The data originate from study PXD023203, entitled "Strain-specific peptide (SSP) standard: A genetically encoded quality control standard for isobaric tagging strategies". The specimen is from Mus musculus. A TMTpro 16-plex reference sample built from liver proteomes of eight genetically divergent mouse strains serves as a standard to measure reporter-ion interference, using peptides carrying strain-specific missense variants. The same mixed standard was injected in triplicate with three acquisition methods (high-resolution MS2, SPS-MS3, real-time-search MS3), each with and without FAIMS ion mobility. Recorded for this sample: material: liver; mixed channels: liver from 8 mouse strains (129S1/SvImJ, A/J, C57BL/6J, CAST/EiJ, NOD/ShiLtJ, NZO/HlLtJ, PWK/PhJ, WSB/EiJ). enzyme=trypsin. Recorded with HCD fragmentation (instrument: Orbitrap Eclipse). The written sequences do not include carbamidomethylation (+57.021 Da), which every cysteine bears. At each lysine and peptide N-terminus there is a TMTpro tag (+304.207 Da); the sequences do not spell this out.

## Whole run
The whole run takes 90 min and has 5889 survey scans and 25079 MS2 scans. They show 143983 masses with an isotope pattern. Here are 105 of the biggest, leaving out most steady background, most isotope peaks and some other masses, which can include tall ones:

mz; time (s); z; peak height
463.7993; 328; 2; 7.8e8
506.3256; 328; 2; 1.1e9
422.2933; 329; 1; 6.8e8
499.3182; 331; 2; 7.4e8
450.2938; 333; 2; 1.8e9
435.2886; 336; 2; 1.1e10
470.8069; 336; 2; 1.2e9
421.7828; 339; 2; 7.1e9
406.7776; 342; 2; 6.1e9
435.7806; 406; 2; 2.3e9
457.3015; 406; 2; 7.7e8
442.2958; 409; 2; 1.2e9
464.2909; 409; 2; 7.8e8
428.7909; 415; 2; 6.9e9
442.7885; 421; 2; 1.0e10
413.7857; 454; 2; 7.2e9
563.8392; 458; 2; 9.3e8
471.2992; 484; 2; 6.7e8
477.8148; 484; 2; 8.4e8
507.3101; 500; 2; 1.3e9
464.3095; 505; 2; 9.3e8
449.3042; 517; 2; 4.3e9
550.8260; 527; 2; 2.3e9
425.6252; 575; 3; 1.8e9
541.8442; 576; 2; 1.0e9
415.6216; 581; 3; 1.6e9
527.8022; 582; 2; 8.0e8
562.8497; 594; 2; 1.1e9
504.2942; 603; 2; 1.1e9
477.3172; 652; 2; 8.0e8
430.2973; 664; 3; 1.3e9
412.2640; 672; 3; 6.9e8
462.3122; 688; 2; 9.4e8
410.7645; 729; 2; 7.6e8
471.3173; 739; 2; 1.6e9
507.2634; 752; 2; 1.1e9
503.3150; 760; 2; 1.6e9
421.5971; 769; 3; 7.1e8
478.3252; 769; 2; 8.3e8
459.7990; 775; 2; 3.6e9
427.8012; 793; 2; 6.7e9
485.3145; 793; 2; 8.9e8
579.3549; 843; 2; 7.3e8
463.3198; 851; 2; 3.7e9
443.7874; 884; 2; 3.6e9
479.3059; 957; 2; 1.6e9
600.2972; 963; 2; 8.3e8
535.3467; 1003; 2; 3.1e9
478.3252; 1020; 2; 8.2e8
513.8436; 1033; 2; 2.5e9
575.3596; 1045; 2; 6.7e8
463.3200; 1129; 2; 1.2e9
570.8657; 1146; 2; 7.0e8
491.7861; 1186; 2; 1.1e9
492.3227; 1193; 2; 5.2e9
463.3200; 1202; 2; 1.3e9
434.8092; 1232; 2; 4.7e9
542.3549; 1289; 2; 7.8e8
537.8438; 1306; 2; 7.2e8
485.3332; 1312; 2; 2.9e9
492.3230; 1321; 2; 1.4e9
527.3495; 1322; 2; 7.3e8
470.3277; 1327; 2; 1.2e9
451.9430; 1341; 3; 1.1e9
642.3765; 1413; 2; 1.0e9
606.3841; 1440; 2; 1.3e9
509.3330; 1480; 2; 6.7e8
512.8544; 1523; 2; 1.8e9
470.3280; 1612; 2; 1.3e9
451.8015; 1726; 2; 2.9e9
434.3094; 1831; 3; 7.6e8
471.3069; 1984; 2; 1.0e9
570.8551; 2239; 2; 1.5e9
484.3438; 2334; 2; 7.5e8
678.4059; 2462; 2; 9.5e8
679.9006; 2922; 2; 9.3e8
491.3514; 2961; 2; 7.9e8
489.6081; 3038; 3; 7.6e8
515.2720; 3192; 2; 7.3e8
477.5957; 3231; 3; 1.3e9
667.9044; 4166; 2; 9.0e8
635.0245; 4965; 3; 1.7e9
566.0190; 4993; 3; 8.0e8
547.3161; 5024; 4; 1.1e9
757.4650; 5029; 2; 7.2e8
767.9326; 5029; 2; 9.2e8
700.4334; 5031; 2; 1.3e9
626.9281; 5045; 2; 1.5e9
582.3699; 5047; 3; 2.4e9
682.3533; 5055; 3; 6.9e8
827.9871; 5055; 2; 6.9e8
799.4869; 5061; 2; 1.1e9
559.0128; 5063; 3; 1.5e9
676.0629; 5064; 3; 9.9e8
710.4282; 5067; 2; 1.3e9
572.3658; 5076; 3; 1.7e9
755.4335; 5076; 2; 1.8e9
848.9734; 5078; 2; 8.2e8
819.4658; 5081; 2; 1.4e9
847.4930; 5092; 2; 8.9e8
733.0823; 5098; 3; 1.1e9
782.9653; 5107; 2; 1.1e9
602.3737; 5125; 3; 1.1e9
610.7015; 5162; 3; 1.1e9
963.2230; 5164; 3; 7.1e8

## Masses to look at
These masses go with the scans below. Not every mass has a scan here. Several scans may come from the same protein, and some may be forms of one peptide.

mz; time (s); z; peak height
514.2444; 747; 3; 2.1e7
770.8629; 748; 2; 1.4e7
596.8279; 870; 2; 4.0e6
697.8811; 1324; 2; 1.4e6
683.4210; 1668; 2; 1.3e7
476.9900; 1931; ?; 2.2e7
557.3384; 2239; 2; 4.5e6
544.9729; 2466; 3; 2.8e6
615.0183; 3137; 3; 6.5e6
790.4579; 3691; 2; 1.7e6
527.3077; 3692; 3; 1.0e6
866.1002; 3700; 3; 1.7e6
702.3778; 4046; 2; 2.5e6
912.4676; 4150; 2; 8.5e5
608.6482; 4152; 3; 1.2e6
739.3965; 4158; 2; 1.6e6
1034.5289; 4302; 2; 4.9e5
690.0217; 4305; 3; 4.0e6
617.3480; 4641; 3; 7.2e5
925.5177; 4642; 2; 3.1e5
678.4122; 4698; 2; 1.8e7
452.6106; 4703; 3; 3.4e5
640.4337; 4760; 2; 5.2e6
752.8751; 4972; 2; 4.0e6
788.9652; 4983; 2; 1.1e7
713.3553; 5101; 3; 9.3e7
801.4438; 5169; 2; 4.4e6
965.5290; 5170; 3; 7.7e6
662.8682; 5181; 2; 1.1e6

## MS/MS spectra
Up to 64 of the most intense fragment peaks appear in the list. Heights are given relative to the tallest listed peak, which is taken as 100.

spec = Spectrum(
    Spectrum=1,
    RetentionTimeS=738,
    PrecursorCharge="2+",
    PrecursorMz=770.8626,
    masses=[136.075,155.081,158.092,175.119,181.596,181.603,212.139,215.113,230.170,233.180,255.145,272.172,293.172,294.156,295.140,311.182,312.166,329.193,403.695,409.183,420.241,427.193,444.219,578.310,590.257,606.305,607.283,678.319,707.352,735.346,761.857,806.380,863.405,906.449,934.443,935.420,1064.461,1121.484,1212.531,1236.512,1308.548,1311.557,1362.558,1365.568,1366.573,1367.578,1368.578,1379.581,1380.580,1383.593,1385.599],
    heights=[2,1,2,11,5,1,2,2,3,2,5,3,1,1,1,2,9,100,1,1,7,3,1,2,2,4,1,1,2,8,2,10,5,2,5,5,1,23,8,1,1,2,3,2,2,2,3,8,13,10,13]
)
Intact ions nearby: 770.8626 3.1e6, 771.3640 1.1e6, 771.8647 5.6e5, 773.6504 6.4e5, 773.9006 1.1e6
Marked peaks: y1 +R at 175.119, y2 +P at 272.172, y3 +G at 329.193, y4 +D at 444.219, y5 +Y at 607.283, y6 +A at 678.319, y8++ +AG at 403.695, y9 +E at 935.420, y10 +E at 1064.461, y11 +G at 1121.484, b1 +D at 420.241, b3 +GE at 606.305, b4 +E at 735.346, b5 +A at 806.380, b6 +G at 863.405, b7 +A at 934.443, b9 +YD at 1212.531, y1-NH3 at 158.092, y2-NH3 at 255.145, y3-H2O at 311.182, y3-NH3 at 312.166, y4-NH3 at 427.193, y5-NH3 at 590.257, a3 at 578.310, a4 at 707.352, a7 at 906.449, precursor-H2O++ at 761.857, int. GP at 155.081, imm. Y at 136.075
Peptide: DGEEAGAYDGPR [near certain]

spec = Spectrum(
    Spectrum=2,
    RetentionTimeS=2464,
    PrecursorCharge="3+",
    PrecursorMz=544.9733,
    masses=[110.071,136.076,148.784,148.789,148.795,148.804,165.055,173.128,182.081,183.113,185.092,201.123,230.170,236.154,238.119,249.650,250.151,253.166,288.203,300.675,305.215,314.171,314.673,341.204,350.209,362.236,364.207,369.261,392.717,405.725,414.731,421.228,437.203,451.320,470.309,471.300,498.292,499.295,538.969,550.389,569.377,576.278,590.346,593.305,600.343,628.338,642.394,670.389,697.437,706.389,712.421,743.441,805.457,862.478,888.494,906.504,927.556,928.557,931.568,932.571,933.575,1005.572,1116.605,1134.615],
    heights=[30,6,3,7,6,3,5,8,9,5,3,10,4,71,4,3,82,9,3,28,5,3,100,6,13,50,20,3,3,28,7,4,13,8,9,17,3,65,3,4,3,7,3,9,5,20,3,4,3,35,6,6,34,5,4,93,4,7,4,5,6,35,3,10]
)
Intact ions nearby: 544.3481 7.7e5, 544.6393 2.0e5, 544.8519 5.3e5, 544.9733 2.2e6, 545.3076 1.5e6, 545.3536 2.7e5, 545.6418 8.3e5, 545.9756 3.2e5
Marked peaks: y1 +Y at 182.081, y4 +PSA at 437.203, y5 +R at 593.305, y6 +L at 706.389, y7 +V at 805.457, y8 +T at 906.504, y9 +V at 1005.572, y10 +E at 1134.615, b1 +G at 362.236, b2 +H at 499.295, b2++ at 250.151, b3 +E at 628.338, b3++ at 314.673, b4++ +V at 364.207, b5++ +T at 414.731, y5-NH3 at 576.278, y8-H2O at 888.494, y10-H2O at 1116.605, b5-H2O++ at 405.725, b8-NH3++ at 590.346, a2 at 471.300, a3 at 600.343, precursor-H2O+++ at 538.969, int. VT-CO at 173.128, int. VT-H2O at 183.113, int. PS at 185.092, int. VT at 201.123, int. VLR at 369.261, int. TVLR at 470.309, imm. H at 110.071, imm. Y at 136.076, intact tag at 305.215
Peptide: GHEVTVLRPSAY [near certain]

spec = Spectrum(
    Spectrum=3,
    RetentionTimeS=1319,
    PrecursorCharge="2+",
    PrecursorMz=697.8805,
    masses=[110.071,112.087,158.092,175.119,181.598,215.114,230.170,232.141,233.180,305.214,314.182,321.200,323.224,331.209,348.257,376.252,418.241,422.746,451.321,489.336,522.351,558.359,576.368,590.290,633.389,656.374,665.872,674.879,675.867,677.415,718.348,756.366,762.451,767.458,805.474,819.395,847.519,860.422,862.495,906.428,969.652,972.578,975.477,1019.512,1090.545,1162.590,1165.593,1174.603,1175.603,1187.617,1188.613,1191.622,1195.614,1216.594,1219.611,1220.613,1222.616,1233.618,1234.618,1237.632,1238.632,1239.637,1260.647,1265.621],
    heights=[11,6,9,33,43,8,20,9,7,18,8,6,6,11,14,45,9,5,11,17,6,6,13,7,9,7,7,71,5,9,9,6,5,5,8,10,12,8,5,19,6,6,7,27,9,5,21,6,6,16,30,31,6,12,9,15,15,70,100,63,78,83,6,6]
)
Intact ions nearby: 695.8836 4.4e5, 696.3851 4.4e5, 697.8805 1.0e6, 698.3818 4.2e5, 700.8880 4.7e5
Marked peaks: y1 +R at 175.119, y2 +G at 232.141, y3 +V at 331.209, y4 +S at 418.241, y6 +GS[Formyl] at 590.290, y7 +Q at 718.348, y8 +T at 819.395, y9 +S at 906.428, y10 +L at 1019.512, b1 +A at 376.252, b2 +L at 489.336, b3 +S at 576.368, b4 +T at 677.415, b5 +Q at 805.474, b6 +G at 862.495, y1-NH3 at 158.092, y2-NH3 at 215.114, y3-NH3 at 314.182, b3-H2O at 558.359, a1 at 348.257, imm. R-NH3 at 112.087, intact tag at 305.214
Peptide: ALSTQGS[Formyl]SVGR [likely] / ALSTQGSS[Formyl]VGR [long shot]
The site of the modification is ambiguous.

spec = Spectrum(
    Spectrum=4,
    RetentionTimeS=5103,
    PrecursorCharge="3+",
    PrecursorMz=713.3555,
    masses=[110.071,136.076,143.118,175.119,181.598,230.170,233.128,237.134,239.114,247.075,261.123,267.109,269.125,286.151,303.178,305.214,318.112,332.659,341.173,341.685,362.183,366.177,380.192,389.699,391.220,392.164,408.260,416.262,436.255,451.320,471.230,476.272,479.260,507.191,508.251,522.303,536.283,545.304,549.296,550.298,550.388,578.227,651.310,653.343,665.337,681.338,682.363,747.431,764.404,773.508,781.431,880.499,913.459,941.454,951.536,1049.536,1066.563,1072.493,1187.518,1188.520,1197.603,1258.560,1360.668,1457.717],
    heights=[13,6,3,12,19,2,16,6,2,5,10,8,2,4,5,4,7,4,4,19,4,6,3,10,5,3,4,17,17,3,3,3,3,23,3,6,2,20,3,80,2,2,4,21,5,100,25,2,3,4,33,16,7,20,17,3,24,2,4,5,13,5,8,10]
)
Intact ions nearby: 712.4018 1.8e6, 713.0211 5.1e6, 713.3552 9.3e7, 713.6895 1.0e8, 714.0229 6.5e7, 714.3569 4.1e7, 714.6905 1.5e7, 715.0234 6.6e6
Marked peaks: y1 +R at 175.119, y2 +Q at 303.178, y3 +I at 416.262, y4 +E at 545.304, y5 +H at 682.363, y5++ at 341.685, y6 +V at 781.431, y6++ at 391.220, y7 +V at 880.499, y8 +A at 951.536, y8++ at 476.272, y9 +D at 1066.563, y10 +M at 1197.603, y11 +Y at 1360.668, y12 +P at 1457.717, b1 +M at 436.255, b2 +N at 550.298, b3 +M at 681.338, b5 +PY at 941.454, b6 +M at 1072.493, b7 +D at 1187.518, b8 +A at 1258.560, y2-NH3 at 286.151, y5-NH3 at 665.337, y6-NH3 at 764.404, y9-NH3 at 1049.536, a1 at 408.260, a2 at 522.303, a3 at 653.343, a5 at 913.459, int. PY-CO at 233.128, int. VH at 237.134, int. HE-CO at 239.114, int. MD at 247.075, int. PY at 261.123, int. HE at 267.109, int. MDA at 318.112, int. HEI-H2O at 362.183, int. VHE at 366.177, int. HEI at 380.192, int. MPY at 392.164, int. VHEI at 479.260, int. PYMD at 507.191, int. HEIQ at 508.251, int. PYMDA at 578.227, imm. H at 110.071, imm. Y at 136.076, intact tag at 305.214, b7 isotope at 1188.520
Peptide: MNMPYMDAVVHEIQR [near certain]

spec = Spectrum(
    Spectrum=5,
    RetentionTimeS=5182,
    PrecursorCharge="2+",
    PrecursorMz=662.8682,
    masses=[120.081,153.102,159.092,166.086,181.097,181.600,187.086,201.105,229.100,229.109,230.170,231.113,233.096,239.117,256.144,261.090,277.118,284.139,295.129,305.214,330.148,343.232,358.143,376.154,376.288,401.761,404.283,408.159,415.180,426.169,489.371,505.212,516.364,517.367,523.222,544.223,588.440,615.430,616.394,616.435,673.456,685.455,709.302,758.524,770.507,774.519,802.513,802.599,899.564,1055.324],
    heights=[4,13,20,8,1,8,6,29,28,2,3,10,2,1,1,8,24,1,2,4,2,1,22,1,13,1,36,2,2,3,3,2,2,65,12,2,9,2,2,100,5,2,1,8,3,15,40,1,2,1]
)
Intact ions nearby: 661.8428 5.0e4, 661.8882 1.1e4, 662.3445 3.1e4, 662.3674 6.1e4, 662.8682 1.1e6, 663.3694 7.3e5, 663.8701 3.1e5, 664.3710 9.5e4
Marked peaks: y1 +F at 166.086, y2 +E at 295.129, y3 +M at 426.169, y4 +P at 523.222, y5 +W at 709.302, b1 +V at 404.283, b2 +L at 517.367, b3 +V at 616.435, b4 +W at 802.513, b5 +P at 899.564, y2-H2O at 277.118, y3-H2O at 408.159, y4-H2O at 505.212, a1 at 376.288, a2 at 489.371, a3 at 588.440, a4 at 774.519, int. PM-CO at 201.105, int. PM at 229.100, int. ME-CO at 233.096, int. WP-CO at 256.144, int. ME at 261.090, int. WP at 284.139, int. PME at 358.143, int. WPM at 415.180, int. WPME at 544.223, imm. F at 120.081, imm. W at 159.092, intact tag at 305.214
Peptide: VLVWPMEF [near certain]

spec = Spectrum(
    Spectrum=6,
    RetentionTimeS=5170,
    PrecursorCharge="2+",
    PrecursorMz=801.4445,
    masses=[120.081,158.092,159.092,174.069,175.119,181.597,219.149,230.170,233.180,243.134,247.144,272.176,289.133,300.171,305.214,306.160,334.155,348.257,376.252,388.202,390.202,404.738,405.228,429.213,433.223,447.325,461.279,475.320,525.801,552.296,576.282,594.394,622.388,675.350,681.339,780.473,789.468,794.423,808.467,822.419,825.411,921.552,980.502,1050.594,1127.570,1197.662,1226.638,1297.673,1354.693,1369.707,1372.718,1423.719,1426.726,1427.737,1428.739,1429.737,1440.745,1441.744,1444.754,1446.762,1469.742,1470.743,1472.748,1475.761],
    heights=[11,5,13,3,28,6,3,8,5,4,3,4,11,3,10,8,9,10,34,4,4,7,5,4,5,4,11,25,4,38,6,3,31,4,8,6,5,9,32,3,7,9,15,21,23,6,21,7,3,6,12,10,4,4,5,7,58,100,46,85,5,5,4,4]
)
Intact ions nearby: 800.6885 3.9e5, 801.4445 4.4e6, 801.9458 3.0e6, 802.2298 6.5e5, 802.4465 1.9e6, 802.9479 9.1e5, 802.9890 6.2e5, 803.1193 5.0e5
Marked peaks: y1 +R at 175.119, y2 +M at 306.160, y3 +V at 405.228, y4 +F at 552.296, y5 +E at 681.339, y6 +I at 794.423, y7 +W at 980.502, y8 +F at 1127.570, y9 +V at 1226.638, b1 +A at 376.252, b2 +V at 475.320, b3 +F at 622.388, b4 +W at 808.467, b5 +I at 921.552, b6 +E at 1050.594, b7 +F at 1197.662, y1-NH3 at 158.092, y2-NH3 at 289.133, y3-NH3 at 388.202, a1 at 348.257, a2 at 447.325, a3 at 594.394, a4 at 780.473, int. VF-CO at 219.149, int. IE at 243.134, int. VF at 247.144, int. WI-CO at 272.176, int. WI at 300.171, int. FW at 334.155, int. IEF at 390.202, int. WIE at 429.213, int. VFW at 433.223, int. FWIE at 576.282, imm. F at 120.081, imm. W at 159.092, intact tag at 305.214
Peptide: AVFWIEFVMR [near certain]

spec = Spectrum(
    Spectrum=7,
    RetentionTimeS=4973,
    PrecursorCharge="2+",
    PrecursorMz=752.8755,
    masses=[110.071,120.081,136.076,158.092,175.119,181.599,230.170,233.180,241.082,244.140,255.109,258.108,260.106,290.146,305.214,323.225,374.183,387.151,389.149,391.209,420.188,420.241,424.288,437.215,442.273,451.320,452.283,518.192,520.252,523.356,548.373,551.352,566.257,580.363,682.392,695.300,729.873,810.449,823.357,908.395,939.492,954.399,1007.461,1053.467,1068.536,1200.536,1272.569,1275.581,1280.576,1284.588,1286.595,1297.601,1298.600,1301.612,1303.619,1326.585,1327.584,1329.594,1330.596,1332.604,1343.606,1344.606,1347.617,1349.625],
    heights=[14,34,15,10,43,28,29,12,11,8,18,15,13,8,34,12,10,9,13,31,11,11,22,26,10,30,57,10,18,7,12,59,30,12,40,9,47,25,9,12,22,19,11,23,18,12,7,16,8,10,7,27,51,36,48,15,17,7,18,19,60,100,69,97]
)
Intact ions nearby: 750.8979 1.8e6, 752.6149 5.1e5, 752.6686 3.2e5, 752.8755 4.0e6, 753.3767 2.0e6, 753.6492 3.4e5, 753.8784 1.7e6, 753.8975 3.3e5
Marked peaks: y1 +R at 175.119, y2 +S[Formyl] at 290.146, y3 +F at 437.215, y4 +E at 566.257, y5 +E at 695.300, y6 +Q at 823.357, y7 +M at 954.399, y8 +V at 1053.467, b1 +F at 452.283, b2 +V at 551.352, b3 +M at 682.392, b4 +Q at 810.449, b5 +E at 939.492, b6 +E at 1068.536, y1-NH3 at 158.092, y3-NH3 at 420.188, a1 at 424.288, a2 at 523.356, int. QEE at 387.151, int. MQE at 389.149, int. MQEE at 518.192, imm. F at 120.081, intact tag at 305.214
Peptide: FVMQEEFS[Formyl]R [very likely]

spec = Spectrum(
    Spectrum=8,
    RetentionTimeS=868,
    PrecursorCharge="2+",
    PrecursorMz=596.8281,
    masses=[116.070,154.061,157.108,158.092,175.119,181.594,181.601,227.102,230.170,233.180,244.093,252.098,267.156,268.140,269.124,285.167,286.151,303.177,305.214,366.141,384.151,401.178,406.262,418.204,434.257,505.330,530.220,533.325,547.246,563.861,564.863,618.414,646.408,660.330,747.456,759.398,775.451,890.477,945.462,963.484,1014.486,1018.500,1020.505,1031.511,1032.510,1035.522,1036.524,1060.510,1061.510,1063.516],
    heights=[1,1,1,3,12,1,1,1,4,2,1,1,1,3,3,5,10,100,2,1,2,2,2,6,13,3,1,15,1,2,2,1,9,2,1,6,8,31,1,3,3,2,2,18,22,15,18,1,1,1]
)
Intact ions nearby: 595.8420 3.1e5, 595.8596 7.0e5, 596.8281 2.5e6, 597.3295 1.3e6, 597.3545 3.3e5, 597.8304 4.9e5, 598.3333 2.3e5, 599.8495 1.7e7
Marked peaks: y1 +R at 175.119, y2 +Q at 303.177, y3 +D at 418.204, y4 +E at 547.246, y5 +I at 660.330, y6 +V at 759.398, b1 +E at 434.257, b2 +V at 533.325, b3 +I at 646.408, b4 +E at 775.451, b5 +D at 890.477, y1-H2O at 157.108, y1-NH3 at 158.092, y2-H2O at 285.167, y2-NH3 at 286.151, y3-NH3 at 401.178, y4-NH3 at 530.220, a1 at 406.262, a2 at 505.330, a3 at 618.414, a4 at 747.456, int. DQ at 244.093, intact tag at 305.214
Peptide: EVIEDQR [near certain]

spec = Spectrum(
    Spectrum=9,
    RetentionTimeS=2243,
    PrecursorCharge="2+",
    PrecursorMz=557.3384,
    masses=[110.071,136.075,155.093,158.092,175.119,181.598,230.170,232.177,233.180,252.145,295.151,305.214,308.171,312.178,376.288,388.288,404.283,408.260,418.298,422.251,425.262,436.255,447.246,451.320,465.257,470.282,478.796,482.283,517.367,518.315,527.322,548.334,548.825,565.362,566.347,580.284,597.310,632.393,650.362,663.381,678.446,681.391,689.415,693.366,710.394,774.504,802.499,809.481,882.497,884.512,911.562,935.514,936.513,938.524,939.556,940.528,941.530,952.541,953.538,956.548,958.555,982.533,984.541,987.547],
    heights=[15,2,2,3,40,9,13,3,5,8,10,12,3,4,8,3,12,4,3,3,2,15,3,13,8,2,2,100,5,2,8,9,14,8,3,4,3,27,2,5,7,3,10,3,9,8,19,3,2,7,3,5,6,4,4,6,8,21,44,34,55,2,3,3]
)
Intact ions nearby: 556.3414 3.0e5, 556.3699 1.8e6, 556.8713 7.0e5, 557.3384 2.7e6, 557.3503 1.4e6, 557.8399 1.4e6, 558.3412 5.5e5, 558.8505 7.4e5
Marked peaks: y1 +R at 175.119, y2 +H at 312.178, y3 +L at 425.262, y4 +G at 482.283, y5 +D at 597.310, y6 +L at 710.394, b1 +V at 404.283, b2 +L at 517.367, b3 +D at 632.393, b4 +G at 689.415, b5 +L at 802.499, b6 +H at 939.556, b6++ at 470.282, y1-NH3 at 158.092, y2-NH3 at 295.151, y4-NH3 at 465.257, y5-NH3 at 580.284, y6-NH3 at 693.366, a1 at 376.288, a5 at 774.504, a6 at 911.562, precursor-H2O++ at 548.334, precursor-NH3++ at 548.825, int. GLH at 308.171, imm. H at 110.071, intact tag at 305.214
Peptide: VLDGLHR [near certain]

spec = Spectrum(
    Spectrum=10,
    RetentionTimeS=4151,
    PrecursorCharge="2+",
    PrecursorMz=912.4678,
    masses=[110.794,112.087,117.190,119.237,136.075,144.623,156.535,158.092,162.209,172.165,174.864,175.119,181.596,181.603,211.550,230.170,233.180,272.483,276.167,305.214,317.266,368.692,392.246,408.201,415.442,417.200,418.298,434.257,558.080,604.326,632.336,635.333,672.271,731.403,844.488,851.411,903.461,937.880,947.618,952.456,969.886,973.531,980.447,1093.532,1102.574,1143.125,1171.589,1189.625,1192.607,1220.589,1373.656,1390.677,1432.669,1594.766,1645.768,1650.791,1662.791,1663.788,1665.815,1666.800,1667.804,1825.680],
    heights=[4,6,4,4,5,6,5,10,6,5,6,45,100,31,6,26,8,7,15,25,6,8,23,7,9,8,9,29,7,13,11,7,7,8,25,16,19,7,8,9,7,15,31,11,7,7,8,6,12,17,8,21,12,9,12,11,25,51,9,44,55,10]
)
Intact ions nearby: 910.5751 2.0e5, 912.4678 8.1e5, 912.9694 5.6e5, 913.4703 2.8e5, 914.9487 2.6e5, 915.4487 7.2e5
Marked peaks: y1 +R at 175.119, y5 at 632.336, y6 +V at 731.403, y7 +L at 844.488, y8 +E at 973.531, y9 +E at 1102.574, y12 +NSS at 1390.677, b1 +E at 434.257, b3 +NS at 635.333, b5 +SE at 851.411, b6 +E at 980.447, b7 +L at 1093.532, b8 +V at 1192.607, y1-NH3 at 158.092, y10-H2O at 1171.589, y12-NH3 at 1373.656, a6 at 952.456, precursor-H2O++ at 903.461, imm. R-NH3 at 112.087, intact tag at 305.214
Peptide: ENSSEELVSQLER [near certain]

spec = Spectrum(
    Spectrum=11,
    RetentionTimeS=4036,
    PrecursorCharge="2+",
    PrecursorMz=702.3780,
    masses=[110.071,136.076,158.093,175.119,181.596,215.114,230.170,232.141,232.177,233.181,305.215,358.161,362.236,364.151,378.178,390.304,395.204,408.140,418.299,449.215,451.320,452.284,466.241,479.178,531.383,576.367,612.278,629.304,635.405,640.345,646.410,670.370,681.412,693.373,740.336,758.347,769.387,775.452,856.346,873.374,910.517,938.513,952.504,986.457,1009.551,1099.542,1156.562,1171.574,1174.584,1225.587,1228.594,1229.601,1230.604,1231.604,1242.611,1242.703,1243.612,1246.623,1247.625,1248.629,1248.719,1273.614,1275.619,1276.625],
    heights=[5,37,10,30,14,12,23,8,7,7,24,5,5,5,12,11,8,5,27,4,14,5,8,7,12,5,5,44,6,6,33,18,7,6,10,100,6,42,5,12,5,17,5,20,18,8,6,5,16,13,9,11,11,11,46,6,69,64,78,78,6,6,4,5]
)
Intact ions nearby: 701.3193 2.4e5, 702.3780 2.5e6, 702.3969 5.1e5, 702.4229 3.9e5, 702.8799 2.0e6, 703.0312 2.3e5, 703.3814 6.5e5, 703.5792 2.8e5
Marked peaks: y1 +R at 175.119, y2 +G at 232.141, y3 +Y at 395.204, y4 +A at 466.241, y5 +Y at 629.304, y6 +E at 758.347, y7 +D at 873.374, y8 +I at 986.457, b1 +L at 418.299, b2 +I at 531.383, b3 +D at 646.410, b4 +E at 775.452, b5 +Y at 938.513, b6 +A at 1009.551, y1-NH3 at 158.093, y2-NH3 at 215.114, y3-NH3 at 378.178, y4-NH3 at 449.215, y5-NH3 at 612.278, y6-H2O at 740.336, y7-NH3 at 856.346, a1 at 390.304, a5 at 910.517, precursor-H2O++ at 693.373, int. IDE at 358.161, int. EYA at 364.151, int. DEY at 408.140, int. DEYA at 479.178, imm. Y at 136.076, intact tag at 305.215
Peptide: LIDEYAYGR [near certain]

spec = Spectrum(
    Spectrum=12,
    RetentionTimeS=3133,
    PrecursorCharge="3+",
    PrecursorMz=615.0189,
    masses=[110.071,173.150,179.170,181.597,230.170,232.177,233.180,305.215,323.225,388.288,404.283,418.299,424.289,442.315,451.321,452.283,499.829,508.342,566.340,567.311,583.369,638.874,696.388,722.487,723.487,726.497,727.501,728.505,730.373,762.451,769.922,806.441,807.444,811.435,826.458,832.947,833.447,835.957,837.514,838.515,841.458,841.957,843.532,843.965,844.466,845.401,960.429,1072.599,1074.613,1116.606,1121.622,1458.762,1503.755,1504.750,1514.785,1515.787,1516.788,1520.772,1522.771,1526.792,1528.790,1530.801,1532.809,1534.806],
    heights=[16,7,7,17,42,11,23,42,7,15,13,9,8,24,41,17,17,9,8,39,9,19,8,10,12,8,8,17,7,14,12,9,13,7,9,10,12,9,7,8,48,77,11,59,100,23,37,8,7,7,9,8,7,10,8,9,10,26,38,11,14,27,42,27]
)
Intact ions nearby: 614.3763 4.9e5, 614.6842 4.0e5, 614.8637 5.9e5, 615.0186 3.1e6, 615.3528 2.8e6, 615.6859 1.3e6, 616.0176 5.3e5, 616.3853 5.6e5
Marked peaks: y1 +K at 451.321, y2++ +K at 442.315, y3++ +D at 499.829, y5++ +YD at 638.874, y6++ +D at 696.388, b1 +F at 452.283, b2 +D at 567.311, b3 +Y at 730.373, b4 +D at 845.401, b5 +D at 960.429, a1 at 424.289, intact tag at 305.215
Peptide: FDYDDKK [near certain]

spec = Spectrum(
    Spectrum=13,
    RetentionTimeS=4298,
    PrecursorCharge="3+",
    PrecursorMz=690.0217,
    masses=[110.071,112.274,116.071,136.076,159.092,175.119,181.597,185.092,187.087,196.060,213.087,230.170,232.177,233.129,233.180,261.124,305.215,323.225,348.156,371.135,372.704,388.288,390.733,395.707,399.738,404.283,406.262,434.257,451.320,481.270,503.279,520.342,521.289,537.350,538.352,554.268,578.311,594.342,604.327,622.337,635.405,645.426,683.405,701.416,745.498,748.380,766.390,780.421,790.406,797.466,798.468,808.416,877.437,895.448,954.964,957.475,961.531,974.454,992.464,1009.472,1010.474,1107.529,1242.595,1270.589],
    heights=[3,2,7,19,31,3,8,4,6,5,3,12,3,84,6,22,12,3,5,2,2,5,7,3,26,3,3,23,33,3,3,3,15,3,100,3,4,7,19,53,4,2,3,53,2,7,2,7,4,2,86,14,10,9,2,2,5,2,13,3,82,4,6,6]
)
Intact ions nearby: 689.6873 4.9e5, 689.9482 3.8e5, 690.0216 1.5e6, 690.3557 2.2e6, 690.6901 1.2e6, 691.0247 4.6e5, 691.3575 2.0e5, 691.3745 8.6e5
Marked peaks: y1 +K at 451.320, y2 +S at 538.352, y3 +Y at 701.416, y4 +P at 798.468, y4++ at 399.738, y5 +Y at 961.531, y5++ at 481.270, b1 +E at 434.257, b2 +S at 521.289, b3 +T at 622.337, b4 +W at 808.416, b5 +S at 895.448, b6 +D at 1010.474, b7 +P at 1107.529, b8 +Y at 1270.589, y2-H2O at 520.342, y3-H2O at 683.405, y4-H2O++ at 390.733, b2-H2O at 503.279, b3-H2O at 604.327, b4-H2O at 790.406, b5-H2O at 877.437, b6-H2O at 992.464, a1 at 406.262, a3 at 594.342, a4 at 780.421, a8 at 1242.595, int. DP-CO at 185.092, int. DP at 213.087, int. PY-CO at 233.129, int. PY at 261.124, int. PYS at 348.156, imm. Y at 136.076, imm. W at 159.092, intact tag at 305.215
Peptide: ESTWSDPYPYSK [near certain]

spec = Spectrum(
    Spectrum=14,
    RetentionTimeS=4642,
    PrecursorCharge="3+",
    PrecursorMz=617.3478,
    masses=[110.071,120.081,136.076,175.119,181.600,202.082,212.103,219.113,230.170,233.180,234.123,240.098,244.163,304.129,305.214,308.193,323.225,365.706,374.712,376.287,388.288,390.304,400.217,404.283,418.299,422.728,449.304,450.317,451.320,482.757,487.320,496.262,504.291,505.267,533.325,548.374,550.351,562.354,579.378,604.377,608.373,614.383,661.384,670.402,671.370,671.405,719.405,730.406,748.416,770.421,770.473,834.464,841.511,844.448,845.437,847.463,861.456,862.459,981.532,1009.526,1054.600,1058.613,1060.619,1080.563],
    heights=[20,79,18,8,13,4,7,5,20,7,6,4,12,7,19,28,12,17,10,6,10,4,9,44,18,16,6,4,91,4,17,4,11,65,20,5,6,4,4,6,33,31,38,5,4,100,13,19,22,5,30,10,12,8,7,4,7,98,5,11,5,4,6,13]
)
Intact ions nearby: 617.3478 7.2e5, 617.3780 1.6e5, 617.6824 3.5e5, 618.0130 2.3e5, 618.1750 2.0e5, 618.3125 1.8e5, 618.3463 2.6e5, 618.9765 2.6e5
Marked peaks: y1 +K at 451.320, y2 +Y at 614.383, y3 +G at 671.405, y4 +V at 770.473, y5 +A at 841.511, b1 +V at 404.283, b2 +T[Formyl] at 533.325, b3 +Q at 661.384, b4 +S at 748.416, b5 +N at 862.459, b6 +F at 1009.526, b7 +A at 1080.563, b4-H2O at 730.406, b5-H2O at 844.448, b5-NH3 at 845.437, a1 at 376.287, a5 at 834.464, a6 at 981.532, int. SN at 202.082, int. FA at 219.113, imm. F at 120.081, imm. Y at 136.076, intact tag at 305.214
Peptide: VT[Formyl]QSNFAVGYK [very likely]

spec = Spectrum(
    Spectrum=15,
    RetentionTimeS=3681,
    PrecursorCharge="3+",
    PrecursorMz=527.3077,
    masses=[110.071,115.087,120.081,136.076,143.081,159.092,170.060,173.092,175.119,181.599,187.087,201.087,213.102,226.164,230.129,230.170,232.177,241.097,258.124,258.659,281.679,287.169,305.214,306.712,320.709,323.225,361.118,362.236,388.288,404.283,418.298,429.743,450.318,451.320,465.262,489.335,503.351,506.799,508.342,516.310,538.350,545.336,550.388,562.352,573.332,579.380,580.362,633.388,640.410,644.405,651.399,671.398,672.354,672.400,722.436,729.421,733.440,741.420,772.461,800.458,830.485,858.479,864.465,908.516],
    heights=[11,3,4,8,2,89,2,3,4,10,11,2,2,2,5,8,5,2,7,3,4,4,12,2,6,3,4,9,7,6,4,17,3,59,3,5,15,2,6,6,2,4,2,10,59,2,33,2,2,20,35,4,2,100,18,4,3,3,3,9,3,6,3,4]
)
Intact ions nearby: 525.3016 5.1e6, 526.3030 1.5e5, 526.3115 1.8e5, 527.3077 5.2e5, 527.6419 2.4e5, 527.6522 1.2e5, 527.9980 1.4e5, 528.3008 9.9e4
Marked peaks: y1 +K at 451.320, y1++ at 226.164, y2 +E at 580.362, y3 +A at 651.399, y4 +A at 722.436, y5 +W at 908.516, b1 +G at 362.236, b3 +PG at 516.310, b4 +G at 573.332, b5 +V at 672.400, b6 +W at 858.479, y2-H2O at 562.352, y2-H2O++ at 281.679, y3-H2O at 633.388, a4 at 545.336, a5 at 644.405, a6 at 830.485, int. AA-CO at 115.087, int. AA at 143.081, int. AE-CO at 173.092, int. AE at 201.087, int. WA-CO at 230.129, int. WA at 258.124, imm. W at 159.092, intact tag at 305.214
Peptide: GPGGVWAAEK [near certain]

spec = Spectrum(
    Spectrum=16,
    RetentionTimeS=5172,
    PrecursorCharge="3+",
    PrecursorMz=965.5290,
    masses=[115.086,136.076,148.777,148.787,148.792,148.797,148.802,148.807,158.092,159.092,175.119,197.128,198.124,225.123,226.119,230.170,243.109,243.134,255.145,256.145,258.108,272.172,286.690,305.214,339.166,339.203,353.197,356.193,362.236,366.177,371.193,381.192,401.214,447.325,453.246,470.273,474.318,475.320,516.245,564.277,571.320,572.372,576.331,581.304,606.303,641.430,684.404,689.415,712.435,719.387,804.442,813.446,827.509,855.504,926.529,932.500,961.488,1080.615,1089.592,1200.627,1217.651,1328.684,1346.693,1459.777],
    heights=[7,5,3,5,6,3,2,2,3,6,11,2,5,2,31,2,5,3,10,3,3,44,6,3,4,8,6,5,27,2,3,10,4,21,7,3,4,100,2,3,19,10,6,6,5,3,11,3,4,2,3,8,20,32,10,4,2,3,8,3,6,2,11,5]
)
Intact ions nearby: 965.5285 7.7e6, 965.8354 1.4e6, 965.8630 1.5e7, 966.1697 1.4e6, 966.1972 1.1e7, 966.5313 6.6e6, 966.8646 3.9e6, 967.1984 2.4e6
Marked peaks: y1 +R at 175.119, y2 +P at 272.172, y3 +E at 401.214, y5 +GL at 571.320, y6 +I at 684.404, y7 +E at 813.446, y8 +L at 926.529, y9 +Y at 1089.592, y10 +Q at 1217.651, y11 +E at 1346.693, y12 +L at 1459.777, b1 +G at 362.236, b2 +L at 475.320, b3 +P at 572.372, b5 +PW at 855.504, b7 +PQ at 1080.615, y1-NH3 at 158.092, y2-NH3 at 255.145, y10-NH3 at 1200.627, y11-H2O at 1328.684, a2 at 447.325, a5 at 827.509, int. PQ-CO at 198.124, int. LE-H2O at 225.123, int. PQ at 226.119, int. NQ at 243.109, int. LE at 243.134, int. EQ at 258.108, int. PQL at 339.203, int. QLN at 356.193, int. QLE at 371.193, int. PPW at 381.192, int. PQLN at 453.246, int. PQLNQ at 581.304, int. PPWPQ at 606.303, int. PPWPQL at 719.387, imm. Y at 136.076, imm. W at 159.092, intact tag at 305.214, y2-NH3 isotope at 256.145
Peptide: GLPPWPQLNQLEQYLEIGLEPR [near certain]

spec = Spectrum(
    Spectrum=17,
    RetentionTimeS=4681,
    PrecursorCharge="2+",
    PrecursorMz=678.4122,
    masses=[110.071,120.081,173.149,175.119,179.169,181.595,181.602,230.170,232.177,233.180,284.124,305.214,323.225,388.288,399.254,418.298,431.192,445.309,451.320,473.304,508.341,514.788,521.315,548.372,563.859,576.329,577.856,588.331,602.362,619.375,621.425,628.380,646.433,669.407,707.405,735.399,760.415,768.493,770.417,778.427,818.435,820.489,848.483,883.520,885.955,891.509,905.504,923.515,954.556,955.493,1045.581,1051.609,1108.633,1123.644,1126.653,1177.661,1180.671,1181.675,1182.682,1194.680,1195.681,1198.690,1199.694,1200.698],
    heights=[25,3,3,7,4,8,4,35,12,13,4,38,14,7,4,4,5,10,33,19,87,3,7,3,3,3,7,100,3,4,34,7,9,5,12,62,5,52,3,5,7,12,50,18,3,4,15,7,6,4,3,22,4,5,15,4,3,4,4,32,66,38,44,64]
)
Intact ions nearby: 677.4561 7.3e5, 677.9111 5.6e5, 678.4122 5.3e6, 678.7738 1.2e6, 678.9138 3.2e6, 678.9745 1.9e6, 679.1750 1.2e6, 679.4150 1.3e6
Marked peaks: y1 +K at 451.320, y2 +G at 508.341, y3 +I at 621.425, y4 +F at 768.493, y5 +D at 883.520, y6 +A at 954.556, b2 +PA at 473.304, b3 +D at 588.331, b4 +F at 735.399, b5 +I at 848.483, b6 +G at 905.504, a2 at 445.309, a4 at 707.405, a5 at 820.489, precursor-H2O++ at 669.407, imm. F at 120.081, intact tag at 305.214
Peptide: PADFIGK [very likely]

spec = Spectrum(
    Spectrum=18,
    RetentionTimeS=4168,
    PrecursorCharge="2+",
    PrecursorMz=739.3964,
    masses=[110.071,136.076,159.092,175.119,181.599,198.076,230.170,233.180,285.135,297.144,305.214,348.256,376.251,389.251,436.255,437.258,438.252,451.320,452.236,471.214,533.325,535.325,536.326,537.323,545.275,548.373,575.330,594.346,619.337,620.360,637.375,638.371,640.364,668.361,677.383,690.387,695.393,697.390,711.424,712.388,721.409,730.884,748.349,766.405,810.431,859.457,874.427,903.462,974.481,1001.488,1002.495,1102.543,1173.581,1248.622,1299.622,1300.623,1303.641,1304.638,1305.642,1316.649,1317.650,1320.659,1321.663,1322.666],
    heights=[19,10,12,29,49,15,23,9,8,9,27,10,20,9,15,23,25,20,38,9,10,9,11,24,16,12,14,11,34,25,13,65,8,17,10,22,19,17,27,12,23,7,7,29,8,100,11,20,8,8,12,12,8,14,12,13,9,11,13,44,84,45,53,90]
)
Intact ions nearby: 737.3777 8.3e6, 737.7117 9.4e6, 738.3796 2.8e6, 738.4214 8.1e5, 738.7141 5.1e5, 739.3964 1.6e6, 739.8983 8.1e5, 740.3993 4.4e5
Marked peaks: y1 +R at 175.119, y3 +LT at 389.251, y4 +W at 575.330, y5 +H at 712.388, y6 +F at 859.457, y7 +D at 974.481, y8 +Q at 1102.543, b1 +A at 376.251, b3 +QD at 619.337, b4 +F at 766.405, b5 +H at 903.462, b5++ at 452.236, b6++ +W at 545.275, a1 at 348.256, precursor-NH3++ at 730.884, int. FHW at 471.214, imm. H at 110.071, imm. W at 159.092, intact tag at 305.214
Peptide: AQDFHWLTR [near certain]

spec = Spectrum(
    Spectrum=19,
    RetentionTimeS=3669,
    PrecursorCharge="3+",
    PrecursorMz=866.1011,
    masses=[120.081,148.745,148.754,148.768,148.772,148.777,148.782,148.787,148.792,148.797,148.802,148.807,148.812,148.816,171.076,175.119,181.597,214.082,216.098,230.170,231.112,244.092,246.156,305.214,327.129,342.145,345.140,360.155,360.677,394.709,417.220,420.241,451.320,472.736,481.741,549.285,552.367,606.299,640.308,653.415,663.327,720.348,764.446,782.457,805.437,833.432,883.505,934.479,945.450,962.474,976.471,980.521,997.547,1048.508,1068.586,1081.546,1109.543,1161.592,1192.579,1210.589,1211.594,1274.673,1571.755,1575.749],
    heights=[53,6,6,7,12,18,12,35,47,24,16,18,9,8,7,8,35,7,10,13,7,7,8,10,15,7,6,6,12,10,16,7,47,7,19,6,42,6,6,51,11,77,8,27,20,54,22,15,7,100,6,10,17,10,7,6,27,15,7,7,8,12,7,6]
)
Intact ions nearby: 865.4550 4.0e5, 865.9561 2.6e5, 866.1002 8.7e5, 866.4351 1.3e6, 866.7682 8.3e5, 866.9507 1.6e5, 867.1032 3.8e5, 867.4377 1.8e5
Marked peaks: y1 +K at 451.320, y2 +T at 552.367, y3 +T at 653.415, y4 +E at 782.457, y5 +T at 883.505, y6 +N at 997.547, y7 +A at 1068.586, b1 +S[Formyl] at 420.241, b2 +E at 549.285, b3 +N at 663.327, b4 +G at 720.348, b5 +L at 833.432, b6 +E at 962.474, b7 +F at 1109.543, b8 +T at 1210.589, y4-H2O at 764.446, y6-NH3 at 980.521, b6-NH3 at 945.450, b8-H2O at 1192.579, a5 at 805.437, a6 at 934.479, a7 at 1081.546, int. NT at 216.098, int. EN at 244.092, int. NTE-H2O at 327.129, int. NTE at 345.140, imm. F at 120.081, intact tag at 305.214, b8 isotope at 1211.594
Peptide: S[Formyl]ENGLEFTSSGSANTETTK [very likely]

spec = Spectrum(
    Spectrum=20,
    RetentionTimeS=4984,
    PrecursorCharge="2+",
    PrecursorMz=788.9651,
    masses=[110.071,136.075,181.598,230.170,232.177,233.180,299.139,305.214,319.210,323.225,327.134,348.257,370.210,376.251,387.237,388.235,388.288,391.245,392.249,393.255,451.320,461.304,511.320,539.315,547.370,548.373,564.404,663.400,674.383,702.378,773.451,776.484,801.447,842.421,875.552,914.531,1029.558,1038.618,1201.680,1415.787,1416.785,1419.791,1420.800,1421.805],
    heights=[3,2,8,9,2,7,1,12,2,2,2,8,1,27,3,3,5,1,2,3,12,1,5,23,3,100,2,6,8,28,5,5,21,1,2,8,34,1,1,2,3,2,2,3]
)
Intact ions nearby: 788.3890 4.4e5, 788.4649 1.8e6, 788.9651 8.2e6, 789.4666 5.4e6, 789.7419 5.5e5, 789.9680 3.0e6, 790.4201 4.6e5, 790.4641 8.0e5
Marked peaks: y1 +K at 451.320, y2 +P at 548.373, y3 +D at 663.400, y4 +L at 776.484, y5 +V at 875.552, y6 +Y at 1038.618, y7 +Y at 1201.680, b1 +A at 376.251, b2 +Y at 539.315, b3 +Y at 702.378, b4 +V at 801.447, b5 +L at 914.531, b6 +D at 1029.558, a1 at 348.257, a2 at 511.320, a3 at 674.383, a4 at 773.451, int. YY-CO at 299.139, int. YY at 327.134, imm. Y at 136.075, intact tag at 305.214
Peptide: AYYVLDPK [near certain]

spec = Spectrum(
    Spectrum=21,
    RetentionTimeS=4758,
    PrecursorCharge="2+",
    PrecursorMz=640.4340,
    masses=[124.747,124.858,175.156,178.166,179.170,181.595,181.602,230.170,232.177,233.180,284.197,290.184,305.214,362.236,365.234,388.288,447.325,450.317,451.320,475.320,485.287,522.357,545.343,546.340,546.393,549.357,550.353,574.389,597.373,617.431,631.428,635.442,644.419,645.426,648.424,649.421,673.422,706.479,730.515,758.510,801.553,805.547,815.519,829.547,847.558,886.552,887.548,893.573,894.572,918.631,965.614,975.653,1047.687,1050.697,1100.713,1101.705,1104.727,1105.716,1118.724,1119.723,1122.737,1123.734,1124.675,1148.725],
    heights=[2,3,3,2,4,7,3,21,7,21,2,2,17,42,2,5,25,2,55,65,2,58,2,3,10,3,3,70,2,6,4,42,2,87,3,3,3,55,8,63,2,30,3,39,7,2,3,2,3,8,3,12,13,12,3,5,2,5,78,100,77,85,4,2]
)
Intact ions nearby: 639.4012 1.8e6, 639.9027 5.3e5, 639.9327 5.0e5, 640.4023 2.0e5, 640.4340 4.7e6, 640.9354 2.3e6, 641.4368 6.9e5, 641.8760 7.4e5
Marked peaks: y1 +K at 451.320, y2 +A at 522.357, y3 +L at 635.442, y4 +A at 706.479, y5 +V at 805.547, y6 +I at 918.631, b1 +G at 362.236, b2 +I at 475.320, b3 +V at 574.389, b4 +A at 645.426, b5 +L at 758.510, b6 +A at 829.547, y3-H2O at 617.431, a2 at 447.325, a3 at 546.393, a5 at 730.515, a6 at 801.553, precursor-H2O++ at 631.428, int. IVA at 284.197, intact tag at 305.214
Peptide: GIVALAK [very likely]

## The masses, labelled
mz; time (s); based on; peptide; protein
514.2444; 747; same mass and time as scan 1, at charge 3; DGEEAGAYDGPR; Pdia3
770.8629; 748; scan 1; DGEEAGAYDGPR; Pdia3
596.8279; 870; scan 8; EVIEDQR; Ugt3a1
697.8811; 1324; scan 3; ALSTQGS[Formyl]SVGR (site uncertain); Asgr1
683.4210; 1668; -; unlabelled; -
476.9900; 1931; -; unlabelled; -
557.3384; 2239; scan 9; VLDGLHR; Akr1c14
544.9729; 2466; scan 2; GHEVTVLRPSAY; Ugt2b17
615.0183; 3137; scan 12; FDYDDKK; Cyp2e1
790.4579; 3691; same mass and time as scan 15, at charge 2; GPGGVWAAEK; Saa1 (or a close relative)
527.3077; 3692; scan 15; GPGGVWAAEK; Saa1 (or a close relative)
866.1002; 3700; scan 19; S[Formyl]ENGLEFTSSGSANTETTK; Vdac1
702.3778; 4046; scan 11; LIDEYAYGR; Ugt3a1
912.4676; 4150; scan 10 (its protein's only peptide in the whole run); ENSSEELVSQLER; Abcc6 (rests on one peptide)
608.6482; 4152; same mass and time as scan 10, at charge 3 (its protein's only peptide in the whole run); ENSSEELVSQLER; Abcc6 (rests on one peptide)
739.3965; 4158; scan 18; AQDFHWLTR; Hacl1
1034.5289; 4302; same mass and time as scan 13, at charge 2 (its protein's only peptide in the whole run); ESTWSDPYPYSK; Hsd3b1 (or a close relative) (rests on one peptide)
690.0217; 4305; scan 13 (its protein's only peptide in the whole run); ESTWSDPYPYSK; Hsd3b1 (or a close relative) (rests on one peptide)
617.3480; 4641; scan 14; VT[Formyl]QSNFAVGYK; Vdac1
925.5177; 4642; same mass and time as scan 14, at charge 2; VT[Formyl]QSNFAVGYK; Vdac1
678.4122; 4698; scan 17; PADFIGK; -
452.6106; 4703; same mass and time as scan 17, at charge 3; PADFIGK; -
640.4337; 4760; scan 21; GIVALAK; Akr1c18
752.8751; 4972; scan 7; FVMQEEFS[Formyl]R; Pdia3
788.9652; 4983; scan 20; AYYVLDPK; Ugt2b17
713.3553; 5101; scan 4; MNMPYMDAVVHEIQR; Cyp2e1
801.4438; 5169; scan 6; AVFWIEFVMR; Ugt2b17 (or a close relative)
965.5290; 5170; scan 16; GLPPWPQLNQLEQYLEIGLEPR; Ces3a
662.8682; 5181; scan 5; VLVWPMEF; Ugt2b17

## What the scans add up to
- Scans 1 and 7: 2 peptides of Protein disulfide-isomerase A3 (Pdia3, P27773). These scans cover residues 108-119 and 336-344 of its 505 residues.
- Scans 2, 5, 6 and 20: 4 peptides of UDP-glucuronosyltransferase 2B17 (Ugt2b17, P17717). These scans cover residues 26-33, 50-67 and 461-470 of its 530 residues. 1 of the peptides could also come from a close relative.
- Scans 4 and 12: 2 peptides of Cytochrome P450 2E1 (Cyp2e1, Q05421). These scans cover residues 189-195 and 345-359 of its 493 residues.
- Scans 8 and 11: 2 peptides of UDP-glucuronosyltransferase 3A1 (Ugt3a1, Q3UP75). These scans cover residues 95-103 and 426-432 of its 523 residues.
- Scans 14 and 19: 2 peptides of Non-selective voltage-gated ion channel VDAC1 (Vdac1, Q60932). These scans cover residues 48-66 and 177-187 of its 296 residues.